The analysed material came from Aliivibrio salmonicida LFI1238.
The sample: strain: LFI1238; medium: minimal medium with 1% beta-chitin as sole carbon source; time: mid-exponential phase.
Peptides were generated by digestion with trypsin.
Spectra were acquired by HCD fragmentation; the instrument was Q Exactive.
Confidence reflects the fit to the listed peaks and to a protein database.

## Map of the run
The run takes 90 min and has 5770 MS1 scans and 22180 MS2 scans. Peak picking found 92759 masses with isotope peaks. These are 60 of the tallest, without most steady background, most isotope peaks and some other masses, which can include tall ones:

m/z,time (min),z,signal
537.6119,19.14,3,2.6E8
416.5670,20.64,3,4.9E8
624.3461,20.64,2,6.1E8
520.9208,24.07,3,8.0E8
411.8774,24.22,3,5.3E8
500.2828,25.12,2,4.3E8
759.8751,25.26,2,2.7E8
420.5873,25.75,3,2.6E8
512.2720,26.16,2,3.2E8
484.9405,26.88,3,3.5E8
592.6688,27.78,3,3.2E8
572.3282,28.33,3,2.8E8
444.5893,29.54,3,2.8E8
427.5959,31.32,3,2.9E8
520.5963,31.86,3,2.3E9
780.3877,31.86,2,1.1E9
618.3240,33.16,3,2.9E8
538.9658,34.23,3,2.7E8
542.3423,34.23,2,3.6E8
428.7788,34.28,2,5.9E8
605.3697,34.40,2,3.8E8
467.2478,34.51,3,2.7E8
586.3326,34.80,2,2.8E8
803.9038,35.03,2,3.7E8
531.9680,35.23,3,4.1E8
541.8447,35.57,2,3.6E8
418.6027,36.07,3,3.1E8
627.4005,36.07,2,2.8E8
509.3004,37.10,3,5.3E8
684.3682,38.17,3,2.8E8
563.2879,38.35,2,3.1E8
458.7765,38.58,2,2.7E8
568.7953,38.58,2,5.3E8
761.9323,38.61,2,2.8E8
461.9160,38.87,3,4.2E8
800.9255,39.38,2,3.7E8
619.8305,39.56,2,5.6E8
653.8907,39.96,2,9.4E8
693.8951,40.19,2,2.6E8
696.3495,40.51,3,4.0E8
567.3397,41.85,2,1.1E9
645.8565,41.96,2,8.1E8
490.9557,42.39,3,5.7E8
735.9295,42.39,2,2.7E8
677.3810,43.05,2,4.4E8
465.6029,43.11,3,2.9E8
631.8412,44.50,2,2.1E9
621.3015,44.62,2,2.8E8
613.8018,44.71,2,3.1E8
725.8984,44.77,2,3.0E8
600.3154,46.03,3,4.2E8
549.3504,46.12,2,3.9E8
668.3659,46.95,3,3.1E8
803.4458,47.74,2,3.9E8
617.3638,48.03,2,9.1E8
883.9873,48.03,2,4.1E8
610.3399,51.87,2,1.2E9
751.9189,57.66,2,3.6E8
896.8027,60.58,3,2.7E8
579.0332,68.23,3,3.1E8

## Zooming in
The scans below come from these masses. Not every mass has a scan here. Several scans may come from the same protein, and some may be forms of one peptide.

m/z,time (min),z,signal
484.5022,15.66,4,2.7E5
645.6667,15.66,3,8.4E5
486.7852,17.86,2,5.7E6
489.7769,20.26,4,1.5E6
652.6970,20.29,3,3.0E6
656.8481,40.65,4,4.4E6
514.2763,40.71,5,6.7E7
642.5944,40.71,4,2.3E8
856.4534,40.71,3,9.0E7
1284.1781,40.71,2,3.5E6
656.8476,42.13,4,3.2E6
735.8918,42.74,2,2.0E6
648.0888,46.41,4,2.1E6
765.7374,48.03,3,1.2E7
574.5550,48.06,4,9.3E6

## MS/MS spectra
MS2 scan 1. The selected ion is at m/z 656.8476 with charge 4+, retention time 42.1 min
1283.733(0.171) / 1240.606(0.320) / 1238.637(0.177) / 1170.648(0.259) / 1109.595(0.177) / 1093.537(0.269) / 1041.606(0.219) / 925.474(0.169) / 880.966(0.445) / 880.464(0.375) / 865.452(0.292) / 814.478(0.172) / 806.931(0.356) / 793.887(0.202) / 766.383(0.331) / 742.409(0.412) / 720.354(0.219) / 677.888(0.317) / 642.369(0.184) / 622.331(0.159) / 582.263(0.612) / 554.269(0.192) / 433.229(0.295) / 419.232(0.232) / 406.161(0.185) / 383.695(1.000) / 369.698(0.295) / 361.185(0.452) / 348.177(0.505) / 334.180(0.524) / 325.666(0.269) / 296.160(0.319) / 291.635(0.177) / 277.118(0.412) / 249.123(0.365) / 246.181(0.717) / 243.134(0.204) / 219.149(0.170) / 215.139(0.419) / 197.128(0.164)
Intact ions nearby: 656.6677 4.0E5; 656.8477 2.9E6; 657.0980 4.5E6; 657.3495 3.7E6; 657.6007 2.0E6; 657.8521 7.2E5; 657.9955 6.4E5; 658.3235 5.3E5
Annotation: 246.18 [y2 +VK], 814.48 [y7], 1041.61 [y9 +NI], 1170.65 [y10 +E], 1283.73 [y11 +L], 642.37 [y11++], 677.89 [y12++ +A], 742.41 [y13++ +E], 806.93 [y14++ +E], 880.46 [y15++ +F], 582.26 [b5], 291.64 [b5++], 348.18 [b6++ +L], 766.38 [b7 +A], 383.70 [b7++], 865.45 [b8 +V], 433.23 [b8++], 554.27 [a5], 215.14 [internal-LE-CO], 243.13 [internal-LE], 249.12 [internal-FE-CO], 277.12 [internal-FE], 406.16 [internal-FEE], 880.97 [y15++ iso1]
Putative IDs: {"SGK(cam)DHLAVFEEALENIRPSVEVK": "30%", "SGKDH(cam)LAVFEEALENIRPSVEVK": "25%", "(cam)-SGKDHLAVFEEALENIRPSVEVK": "10%", "anything else": "35%"}
These differ only in where the modification sits.
Protein: Small ribosomal subunit protein uS7 (rpsG, B6EPR6), if the peptide is right

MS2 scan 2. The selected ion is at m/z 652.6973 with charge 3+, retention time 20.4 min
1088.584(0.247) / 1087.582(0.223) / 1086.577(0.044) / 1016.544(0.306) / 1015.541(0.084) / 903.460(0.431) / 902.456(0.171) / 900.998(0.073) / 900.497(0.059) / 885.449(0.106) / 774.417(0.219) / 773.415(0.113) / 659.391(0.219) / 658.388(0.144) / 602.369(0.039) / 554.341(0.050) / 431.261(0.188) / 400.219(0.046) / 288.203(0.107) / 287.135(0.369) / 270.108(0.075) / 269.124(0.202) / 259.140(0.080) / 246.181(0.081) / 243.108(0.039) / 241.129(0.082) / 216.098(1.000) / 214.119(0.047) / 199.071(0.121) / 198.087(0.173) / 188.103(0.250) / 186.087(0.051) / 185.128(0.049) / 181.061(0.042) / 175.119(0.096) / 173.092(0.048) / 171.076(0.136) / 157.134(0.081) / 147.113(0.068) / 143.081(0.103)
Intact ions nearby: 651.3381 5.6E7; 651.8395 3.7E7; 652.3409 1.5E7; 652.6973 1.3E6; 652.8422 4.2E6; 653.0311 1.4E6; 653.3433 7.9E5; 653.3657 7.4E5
Annotation: 175.12 [y1 +R], 554.34 [y9++], 900.50 [y16++], 214.12 [b2 +(cam)-VG], 659.39 [y11-NH3++], 901.00 [y16++ iso1]
Putative IDs: {"(cam)-VGGSTYQVPVEVRPVRR": "35%", "anything else": "65%"}
Protein: Small ribosomal subunit protein uS7 (rpsG, B6EPR6), if the peptide is right

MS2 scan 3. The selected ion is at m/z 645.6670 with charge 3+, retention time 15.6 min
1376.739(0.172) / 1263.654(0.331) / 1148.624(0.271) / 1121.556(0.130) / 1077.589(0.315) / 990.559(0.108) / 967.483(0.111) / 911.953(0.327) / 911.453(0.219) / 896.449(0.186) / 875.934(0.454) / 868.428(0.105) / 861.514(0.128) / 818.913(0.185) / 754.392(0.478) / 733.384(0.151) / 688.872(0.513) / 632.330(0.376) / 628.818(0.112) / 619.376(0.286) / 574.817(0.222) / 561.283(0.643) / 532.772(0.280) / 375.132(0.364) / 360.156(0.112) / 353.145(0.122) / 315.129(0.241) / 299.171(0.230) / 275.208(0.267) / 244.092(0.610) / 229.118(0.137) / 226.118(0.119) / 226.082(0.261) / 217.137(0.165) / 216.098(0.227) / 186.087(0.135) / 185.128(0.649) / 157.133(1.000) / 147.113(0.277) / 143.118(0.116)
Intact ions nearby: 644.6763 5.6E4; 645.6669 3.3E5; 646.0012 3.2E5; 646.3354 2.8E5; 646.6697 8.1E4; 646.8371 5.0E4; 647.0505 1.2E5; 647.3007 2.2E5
Annotation: 147.11 [y1 +K], 275.21 [y2 +K], 619.38 [y6], 861.51 [y8 +NK], 990.56 [y9 +E], 1077.59 [y10 +S], 1148.62 [y11 +A], 574.82 [y11++], 1263.65 [y12 +D], 632.33 [y12++], 1376.74 [y13 +L], 688.87 [y13++], 754.39 [y14++ +M], 818.91 [y15++ +E], 875.93 [y16++ +N], 911.45 [y17++ +A], 185.13 [b2 +LA], 299.17 [b3 +N], 157.13 [a2], 186.09 [internal-AN], 216.10 [internal-NE-CO], 226.08 [internal-NE-H2O], 229.12 [internal-LD], 244.09 [internal-NE], 315.13 [internal-ANE], 360.16 [internal-MLD], 375.13 [internal-NEM], 911.95 [y17++ iso1]
Putative IDs: {"LANEMLDASENKGTSVKK": "99%"}
Protein: Small ribosomal subunit protein uS7 (rpsG, B6EPR6)

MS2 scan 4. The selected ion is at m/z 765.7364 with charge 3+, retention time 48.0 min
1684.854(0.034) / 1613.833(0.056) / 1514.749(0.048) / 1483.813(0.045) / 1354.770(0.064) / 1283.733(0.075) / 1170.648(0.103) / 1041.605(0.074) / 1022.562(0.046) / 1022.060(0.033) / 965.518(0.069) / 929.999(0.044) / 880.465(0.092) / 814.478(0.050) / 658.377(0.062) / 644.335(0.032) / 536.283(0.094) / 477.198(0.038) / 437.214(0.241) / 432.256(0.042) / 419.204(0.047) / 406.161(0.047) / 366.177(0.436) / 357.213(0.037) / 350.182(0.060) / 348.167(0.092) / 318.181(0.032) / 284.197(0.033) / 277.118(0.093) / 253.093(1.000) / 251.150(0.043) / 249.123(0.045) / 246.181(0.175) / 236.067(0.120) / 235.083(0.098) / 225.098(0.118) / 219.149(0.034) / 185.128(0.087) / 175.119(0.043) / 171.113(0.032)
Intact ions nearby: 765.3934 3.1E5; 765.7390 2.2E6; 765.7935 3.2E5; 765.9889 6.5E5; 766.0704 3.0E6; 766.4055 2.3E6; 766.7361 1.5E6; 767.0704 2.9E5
Annotation: 246.18 [y2 +VK], 658.38 [y6], 814.48 [y7 +R], 1041.61 [y9 +NI], 1170.65 [y10 +E], 1283.73 [y11 +L], 1354.77 [y12 +A], 1483.81 [y13 +E], 880.47 [y15++ +FE], 930.00 [y16++ +V], 965.52 [y17++ +A], 1022.06 [y18++ +L], 253.09 [b2 +DH], 366.18 [b3 +L], 437.21 [b4 +A], 536.28 [b5 +V], 357.21 [y3-H2O], 235.08 [b2-H2O], 348.17 [b3-H2O], 419.20 [b4-H2O], 225.10 [a2], 171.11 [internal-AV], 185.13 [internal-LA], 249.12 [internal-FE-CO], 251.15 [internal-HL], 277.12 [internal-FE], 284.20 [internal-LAV], 318.18 [internal-AVF], 406.16 [internal-FEE], 477.20 [internal-FEEA], 1022.56 [y18++ iso1]
Putative IDs: {"DHLAVFEEALENIRPSVEVK": "99%"}
Protein: Small ribosomal subunit protein uS7 (rpsG, B6EPR6)

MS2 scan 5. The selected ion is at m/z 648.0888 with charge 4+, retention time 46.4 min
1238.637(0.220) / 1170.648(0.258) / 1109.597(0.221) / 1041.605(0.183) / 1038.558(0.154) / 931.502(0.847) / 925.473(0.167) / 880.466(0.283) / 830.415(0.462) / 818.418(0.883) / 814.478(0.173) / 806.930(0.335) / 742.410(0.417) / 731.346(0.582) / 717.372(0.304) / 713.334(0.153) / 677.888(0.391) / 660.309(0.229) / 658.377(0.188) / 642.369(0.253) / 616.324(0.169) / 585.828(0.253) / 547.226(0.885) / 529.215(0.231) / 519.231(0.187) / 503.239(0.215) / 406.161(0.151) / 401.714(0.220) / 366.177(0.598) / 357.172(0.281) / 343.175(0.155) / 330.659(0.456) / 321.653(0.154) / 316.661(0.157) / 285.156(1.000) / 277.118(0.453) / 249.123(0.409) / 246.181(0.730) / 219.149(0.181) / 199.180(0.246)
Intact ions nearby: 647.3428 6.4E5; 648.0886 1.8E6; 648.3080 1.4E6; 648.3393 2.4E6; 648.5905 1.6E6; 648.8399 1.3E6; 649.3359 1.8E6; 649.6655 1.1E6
Against scan 4, the neutral mass is about 294.14 Da heavier. Shared peaks include that scan's y2, y6, y7, y9, y10 and y15++. Shifted by that mass: scan 4's b2 to 547.23 (b5 here), b3 to 660.31 (b6 here), b4 to 731.35 (b7 here), b5 to 830.42 (b8 here).
Annotation: 246.18 [y2 +VK], 658.38 [y6], 814.48 [y7 +R], 1041.61 [y9 +NI], 1170.65 [y10 +E], 585.83 [y10++], 642.37 [y11++ +L], 677.89 [y12++ +A], 742.41 [y13++ +E], 806.93 [y14++ +E], 880.47 [y15++ +F], 547.23 [b5], 660.31 [b6 +L], 330.66 [b6++], 731.35 [b7 +A], 366.18 [b7++], 830.42 [b8 +V], 529.22 [b5-H2O], 321.65 [b6-H2O++], 713.33 [b7-H2O], 357.17 [b7-H2O++], 519.23 [a5], 249.12 [internal-FE-CO], 277.12 [internal-FE], 406.16 [internal-FEE]
Putative IDs: {"SGKDHLAVFEEALENIRPSVEVK with a sodium ion in place of a proton (+21.982 Da); the site is not settled": "90%"}
Protein: Small ribosomal subunit protein uS7 (rpsG, B6EPR6)

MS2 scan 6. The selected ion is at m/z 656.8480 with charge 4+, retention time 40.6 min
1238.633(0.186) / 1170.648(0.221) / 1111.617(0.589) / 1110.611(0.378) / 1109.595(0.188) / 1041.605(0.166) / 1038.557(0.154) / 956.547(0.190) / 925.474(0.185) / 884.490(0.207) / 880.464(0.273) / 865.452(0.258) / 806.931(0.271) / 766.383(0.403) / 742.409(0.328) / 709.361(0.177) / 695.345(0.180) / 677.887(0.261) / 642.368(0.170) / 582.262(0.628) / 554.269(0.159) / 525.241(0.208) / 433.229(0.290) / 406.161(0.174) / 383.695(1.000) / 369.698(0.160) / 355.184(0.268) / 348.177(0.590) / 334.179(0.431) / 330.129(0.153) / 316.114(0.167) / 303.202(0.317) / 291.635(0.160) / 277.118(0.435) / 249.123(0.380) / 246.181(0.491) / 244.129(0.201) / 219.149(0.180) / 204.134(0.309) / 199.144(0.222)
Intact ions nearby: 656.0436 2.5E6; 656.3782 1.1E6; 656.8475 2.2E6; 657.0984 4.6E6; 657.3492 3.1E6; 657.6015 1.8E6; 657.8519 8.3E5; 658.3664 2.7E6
Annotation: 246.18 [y2 +VK], 1041.61 [y9], 1170.65 [y10 +E], 642.37 [y11++ +L], 677.89 [y12++ +A], 742.41 [y13++ +E], 806.93 [y14++ +E], 880.46 [y15++ +F], 582.26 [b5], 291.64 [b5++], 695.35 [b6 +L], 348.18 [b6++], 766.38 [b7 +A], 383.70 [b7++], 865.45 [b8 +V], 433.23 [b8++], 554.27 [a5], 249.12 [internal-FE-CO], 277.12 [internal-FE], 330.13 [internal-EEA], 406.16 [internal-FEE]
Putative IDs: {"SGK(cam)DHLAVFEEALENIRPSVEVK": "25%", "(cam)-SGKDHLAVFEEALENIRPSVEVK": "20%", "SGKDH(cam)LAVFEEALENIRPSVEVK": "20%", "anything else": "35%"}
These differ only in where the modification sits.
Protein: Small ribosomal subunit protein uS7 (rpsG, B6EPR6), if the peptide is right

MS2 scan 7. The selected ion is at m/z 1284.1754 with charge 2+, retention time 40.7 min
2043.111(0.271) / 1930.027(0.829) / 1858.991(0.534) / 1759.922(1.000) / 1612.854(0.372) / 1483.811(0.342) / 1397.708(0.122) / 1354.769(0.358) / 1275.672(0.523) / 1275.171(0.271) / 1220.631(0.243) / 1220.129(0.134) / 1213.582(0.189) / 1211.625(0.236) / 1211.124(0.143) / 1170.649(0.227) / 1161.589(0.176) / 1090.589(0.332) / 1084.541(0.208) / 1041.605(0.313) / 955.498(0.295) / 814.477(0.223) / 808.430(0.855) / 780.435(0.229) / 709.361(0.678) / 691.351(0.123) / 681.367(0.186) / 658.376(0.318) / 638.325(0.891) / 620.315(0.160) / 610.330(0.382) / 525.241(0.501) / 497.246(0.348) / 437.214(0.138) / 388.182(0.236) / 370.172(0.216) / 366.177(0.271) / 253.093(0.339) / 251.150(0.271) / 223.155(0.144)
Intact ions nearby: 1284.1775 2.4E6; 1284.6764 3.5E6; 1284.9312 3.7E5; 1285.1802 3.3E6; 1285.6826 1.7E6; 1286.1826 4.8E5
Against scan 5, this peptide measures about 21.99 Da lighter. The peaks in common include that scan's y6, y7, y9 and y10. Moved by the same mass: scan 5's b5 to 525.24, b6 to 638.33, b7 to 709.36, b8 to 808.43.
Annotation: 658.38 [y6], 814.48 [y7 +R], 1041.61 [y9 +NI], 1170.65 [y10 +E], 1354.77 [y12 +AL], 1483.81 [y13 +E], 1612.85 [y14 +E], 1759.92 [y15 +F], 1858.99 [y16 +V], 1930.03 [y17 +A], 2043.11 [y18 +L], 1090.59 [y19++ +H], 388.18 [b4], 525.24 [b5 +H], 638.33 [b6 +L], 709.36 [b7 +A], 808.43 [b8 +V], 955.50 [b9 +F], 1084.54 [b10 +E], 1213.58 [b11 +E], 1397.71 [b13 +AL], 1161.59 [b21++], 1211.12 [b22++ +V], 370.17 [b4-H2O], 620.32 [b6-H2O], 691.35 [b7-H2O], 497.25 [a5], 610.33 [a6], 681.37 [a7], 780.44 [a8], 1275.17 [p-H2O++], 1275.67 [p-NH3++], 223.16 [internal-HL-CO], 251.15 [internal-HL], 253.09 [internal-DH], 366.18 [internal-DHL], 437.21 [internal-DHLA], 1211.63 [b22++ iso1]
Putative IDs: {"SGKDHLAVFEEALENIRPSVEVK": "99%"}
Protein: Small ribosomal subunit protein uS7 (rpsG, B6EPR6)

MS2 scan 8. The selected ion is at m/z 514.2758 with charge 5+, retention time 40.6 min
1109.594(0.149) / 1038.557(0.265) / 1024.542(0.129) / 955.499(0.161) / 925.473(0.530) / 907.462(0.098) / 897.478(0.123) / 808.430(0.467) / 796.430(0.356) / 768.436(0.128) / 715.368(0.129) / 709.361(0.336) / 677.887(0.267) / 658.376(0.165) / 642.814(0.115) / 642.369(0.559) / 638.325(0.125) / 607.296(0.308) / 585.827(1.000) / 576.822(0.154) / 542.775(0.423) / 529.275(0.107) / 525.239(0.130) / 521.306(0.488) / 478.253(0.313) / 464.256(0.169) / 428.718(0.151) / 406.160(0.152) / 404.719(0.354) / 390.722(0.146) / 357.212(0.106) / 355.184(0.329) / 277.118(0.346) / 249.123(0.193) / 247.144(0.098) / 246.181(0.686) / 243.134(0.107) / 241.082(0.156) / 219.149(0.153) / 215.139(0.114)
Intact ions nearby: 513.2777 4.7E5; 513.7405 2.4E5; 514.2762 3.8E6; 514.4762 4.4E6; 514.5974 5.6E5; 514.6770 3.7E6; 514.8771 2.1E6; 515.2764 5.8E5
The same neutral mass as scan 7, at another charge and at about the same time. Shared peaks include that scan's b5, b6, b7, b8, b9 and y6.
Annotation: 246.18 [y2 +VK], 658.38 [y6], 521.31 [y9++ +NIR], 585.83 [y10++ +E], 642.37 [y11++ +L], 677.89 [y12++ +A], 525.24 [b5], 638.33 [b6 +L], 709.36 [b7 +A], 355.18 [b7++], 808.43 [b8 +V], 404.72 [b8++], 955.50 [b9 +F], 478.25 [b9++], 542.78 [b10++ +E], 607.30 [b11++ +E], 642.81 [b12++ +A], 357.21 [y3-H2O], 576.82 [y10-H2O++], 215.14 [internal-LE-CO], 219.15 [internal-VF-CO], 243.13 [internal-LE], 247.14 [internal-VF], 249.12 [internal-FE-CO], 277.12 [internal-FE], 406.16 [internal-FEE]
Putative IDs: {"SGKDHLAVFEEALENIRPSVEVK": "99%"}
Protein: Small ribosomal subunit protein uS7 (rpsG, B6EPR6)

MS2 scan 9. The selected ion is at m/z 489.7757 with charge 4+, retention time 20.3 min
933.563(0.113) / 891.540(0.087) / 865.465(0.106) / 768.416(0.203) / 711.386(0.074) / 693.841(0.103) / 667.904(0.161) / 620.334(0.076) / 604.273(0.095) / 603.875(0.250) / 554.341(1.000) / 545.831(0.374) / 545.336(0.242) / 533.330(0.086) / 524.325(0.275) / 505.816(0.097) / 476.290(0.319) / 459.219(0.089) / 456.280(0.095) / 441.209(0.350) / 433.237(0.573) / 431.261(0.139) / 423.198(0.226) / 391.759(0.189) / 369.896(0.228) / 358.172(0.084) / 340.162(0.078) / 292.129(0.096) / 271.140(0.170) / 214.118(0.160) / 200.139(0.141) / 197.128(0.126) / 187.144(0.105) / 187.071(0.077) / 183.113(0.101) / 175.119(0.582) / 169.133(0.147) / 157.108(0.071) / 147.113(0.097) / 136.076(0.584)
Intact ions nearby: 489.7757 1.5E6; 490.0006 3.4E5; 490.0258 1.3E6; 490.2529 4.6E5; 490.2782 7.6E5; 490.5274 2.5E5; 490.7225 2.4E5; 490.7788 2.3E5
Annotation: 175.12 [y1 +R], 391.76 [y6++], 456.28 [y7++ +E], 505.82 [y8++ +V], 554.34 [y9++ +P], 369.90 [y9+++], 603.88 [y10++ +V], 667.90 [y11++ +Q], 214.12 [b2 +(cam)-VG], 271.14 [b3 +G], 358.17 [b4 +S], 459.22 [b5 +T], 157.11 [y1-H2O], 545.34 [y9-H2O++], 545.83 [y9-NH3++], 340.16 [b4-H2O], 441.21 [b5-H2O], 604.27 [b6-H2O], 169.13 [internal-VP-CO], 197.13 [internal-VP], 292.13 [internal-YQ], 136.08 [Imm-Y]
Putative IDs: {"(cam)-VGGSTYQVPVEVRPVRR": "75%", "anything else": "25%"}
Protein: Small ribosomal subunit protein uS7 (rpsG, B6EPR6), if the peptide is right

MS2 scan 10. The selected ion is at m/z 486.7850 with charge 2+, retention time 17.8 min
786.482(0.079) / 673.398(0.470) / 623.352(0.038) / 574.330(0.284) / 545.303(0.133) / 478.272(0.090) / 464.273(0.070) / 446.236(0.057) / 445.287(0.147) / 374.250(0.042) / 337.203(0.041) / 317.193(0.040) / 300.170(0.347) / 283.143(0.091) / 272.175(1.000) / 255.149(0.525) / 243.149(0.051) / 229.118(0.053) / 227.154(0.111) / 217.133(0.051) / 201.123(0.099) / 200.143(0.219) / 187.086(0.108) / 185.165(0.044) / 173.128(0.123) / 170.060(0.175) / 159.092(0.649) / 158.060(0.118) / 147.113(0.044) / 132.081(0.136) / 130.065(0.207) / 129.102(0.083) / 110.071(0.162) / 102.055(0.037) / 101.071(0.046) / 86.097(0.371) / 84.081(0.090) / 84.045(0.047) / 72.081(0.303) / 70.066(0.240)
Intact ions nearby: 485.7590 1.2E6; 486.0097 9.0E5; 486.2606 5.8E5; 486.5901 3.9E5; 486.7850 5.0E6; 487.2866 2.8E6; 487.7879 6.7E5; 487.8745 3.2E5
Annotation: 147.11 [y1 +K], 374.25 [y3 +AR], 445.29 [y4 +A], 574.33 [y5 +E], 673.40 [y6 +V], 337.20 [y6++], 786.48 [y7 +L], 300.17 [b2 +WL], 129.10 [y1-H2O], 272.18 [a2], 478.27 [p-NH3++], 201.12 [internal-VE-CO], 229.12 [internal-VE], 72.08 [Imm-V], 84.05 [Imm-E-H2O], 84.08 [Imm-K-NH3], 86.10 [Imm-L/I], 102.06 [Imm-E], 159.09 [Imm-W]
Putative IDs: {"WLVEAARK": "99%"}
Protein: Small ribosomal subunit protein uS7 (rpsG, B6EPR6)

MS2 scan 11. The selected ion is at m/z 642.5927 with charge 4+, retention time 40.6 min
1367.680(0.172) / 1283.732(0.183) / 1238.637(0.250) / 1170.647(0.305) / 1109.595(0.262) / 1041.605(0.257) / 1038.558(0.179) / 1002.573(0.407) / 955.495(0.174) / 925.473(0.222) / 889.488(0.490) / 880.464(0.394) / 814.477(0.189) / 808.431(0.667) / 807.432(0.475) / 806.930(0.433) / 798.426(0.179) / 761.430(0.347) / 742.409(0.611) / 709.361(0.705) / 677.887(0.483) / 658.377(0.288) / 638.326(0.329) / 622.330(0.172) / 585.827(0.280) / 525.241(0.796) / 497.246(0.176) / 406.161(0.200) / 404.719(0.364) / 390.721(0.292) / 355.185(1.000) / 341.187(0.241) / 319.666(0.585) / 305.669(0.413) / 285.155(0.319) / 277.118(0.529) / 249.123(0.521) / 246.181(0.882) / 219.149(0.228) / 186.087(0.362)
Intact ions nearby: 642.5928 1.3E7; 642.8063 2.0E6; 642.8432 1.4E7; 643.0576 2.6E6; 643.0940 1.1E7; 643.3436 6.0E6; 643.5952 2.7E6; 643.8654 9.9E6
Same neutral mass as scan 8, in a different charge state and at about the same time. The peaks in common include scan 8's b7++, b8, b8++, b9, y2, y6, y10++ and y12++.
Annotation: 246.18 [y2 +VK], 658.38 [y6], 814.48 [y7 +R], 1041.61 [y9 +NI], 1170.65 [y10 +E], 585.83 [y10++], 1283.73 [y11 +L], 677.89 [y12++ +A], 742.41 [y13++ +E], 806.93 [y14++ +E], 880.46 [y15++ +F], 525.24 [b5], 638.33 [b6 +L], 319.67 [b6++], 709.36 [b7 +A], 355.19 [b7++], 808.43 [b8 +V], 404.72 [b8++], 955.50 [b9 +F], 497.25 [a5], 249.12 [internal-FE-CO], 277.12 [internal-FE], 406.16 [internal-FEE], 807.43 [y14++ iso1]
Putative IDs: {"SGKDHLAVFEEALENIRPSVEVK": "99%"}
Protein: Small ribosomal subunit protein uS7 (rpsG, B6EPR6)

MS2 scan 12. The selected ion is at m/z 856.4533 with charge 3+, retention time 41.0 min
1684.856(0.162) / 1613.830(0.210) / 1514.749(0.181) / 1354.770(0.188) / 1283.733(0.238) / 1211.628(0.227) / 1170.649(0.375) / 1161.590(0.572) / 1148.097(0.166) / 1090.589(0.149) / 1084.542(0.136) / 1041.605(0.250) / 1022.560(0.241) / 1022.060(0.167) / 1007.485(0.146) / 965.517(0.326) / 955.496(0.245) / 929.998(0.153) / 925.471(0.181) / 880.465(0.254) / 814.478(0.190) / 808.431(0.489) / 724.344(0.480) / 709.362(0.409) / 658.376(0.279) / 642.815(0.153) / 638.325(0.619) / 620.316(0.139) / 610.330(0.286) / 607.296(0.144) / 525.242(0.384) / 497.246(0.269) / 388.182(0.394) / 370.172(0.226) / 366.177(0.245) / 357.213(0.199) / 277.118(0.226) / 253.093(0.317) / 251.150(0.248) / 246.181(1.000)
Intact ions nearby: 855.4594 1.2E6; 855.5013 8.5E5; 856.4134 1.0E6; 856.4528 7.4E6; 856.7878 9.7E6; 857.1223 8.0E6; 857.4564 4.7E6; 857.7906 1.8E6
The same neutral mass as scan 7, at another charge and at about the same time. Shared peaks include that scan's b10, b21++, y6, y7, y9, y10, y12 and y19++.
Annotation: 246.18 [y2 +VK], 658.38 [y6], 814.48 [y7 +R], 1041.61 [y9 +NI], 1170.65 [y10 +E], 1283.73 [y11 +L], 1354.77 [y12 +A], 880.47 [y15++ +FEE], 930.00 [y16++ +V], 965.52 [y17++ +A], 1022.06 [y18++ +L], 1090.59 [y19++ +H], 1148.10 [y20++ +D], 388.18 [b4], 525.24 [b5 +H], 638.33 [b6 +L], 709.36 [b7 +A], 808.43 [b8 +V], 955.50 [b9 +F], 1084.54 [b10 +E], 607.30 [b11++ +E], 642.82 [b12++ +A], 1161.59 [b21++], 357.21 [y3-H2O], 370.17 [b4-H2O], 620.32 [b6-H2O], 497.25 [a5], 610.33 [a6], 251.15 [internal-HL], 253.09 [internal-DH], 277.12 [internal-FE], 366.18 [internal-DHL], 1022.56 [y18++ iso1]
Putative IDs: {"SGKDHLAVFEEALENIRPSVEVK": "99%"}
Protein: Small ribosomal subunit protein uS7 (rpsG, B6EPR6)

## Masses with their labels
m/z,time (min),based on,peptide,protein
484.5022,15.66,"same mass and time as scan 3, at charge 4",LANEMLDASENKGTSVKK,rpsG
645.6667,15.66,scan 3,LANEMLDASENKGTSVKK,rpsG
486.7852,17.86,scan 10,WLVEAARK,rpsG
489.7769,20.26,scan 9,(cam)-VGGSTYQVPVEVRPVRR (uncertain),"rpsG, if the peptide is right"
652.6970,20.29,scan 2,(cam)-VGGSTYQVPVEVRPVRR (only a guess),"rpsG, if the peptide is right"
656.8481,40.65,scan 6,SGK(cam)DHLAVFEEALENIRPSVEVK (only a guess),"rpsG, if the peptide is right"
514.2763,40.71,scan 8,SGKDHLAVFEEALENIRPSVEVK,rpsG
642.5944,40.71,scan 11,SGKDHLAVFEEALENIRPSVEVK,rpsG
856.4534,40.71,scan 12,SGKDHLAVFEEALENIRPSVEVK,rpsG
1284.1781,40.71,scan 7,SGKDHLAVFEEALENIRPSVEVK,rpsG
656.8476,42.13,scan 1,SGK(cam)DHLAVFEEALENIRPSVEVK (only a guess),"rpsG, if the peptide is right"
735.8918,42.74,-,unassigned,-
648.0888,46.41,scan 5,SGKDHLAVFEEALENIRPSVEVK with a sodium ion in place of a proton (+21.982 Da) (unlocalised),rpsG
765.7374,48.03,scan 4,DHLAVFEEALENIRPSVEVK,rpsG
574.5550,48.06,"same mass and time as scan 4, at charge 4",DHLAVFEEALENIRPSVEVK,rpsG

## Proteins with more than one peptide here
- Scans 3, 4, 5, 7, 8, 10, 11 and 12: 4 peptides of Small ribosomal subunit protein uS7 (rpsG, B6EPR6). These scans cover residues 54-76, 103-110 and 120-137 of its 156 residues. Scans 1, 2, 6 and 9 may belong here too.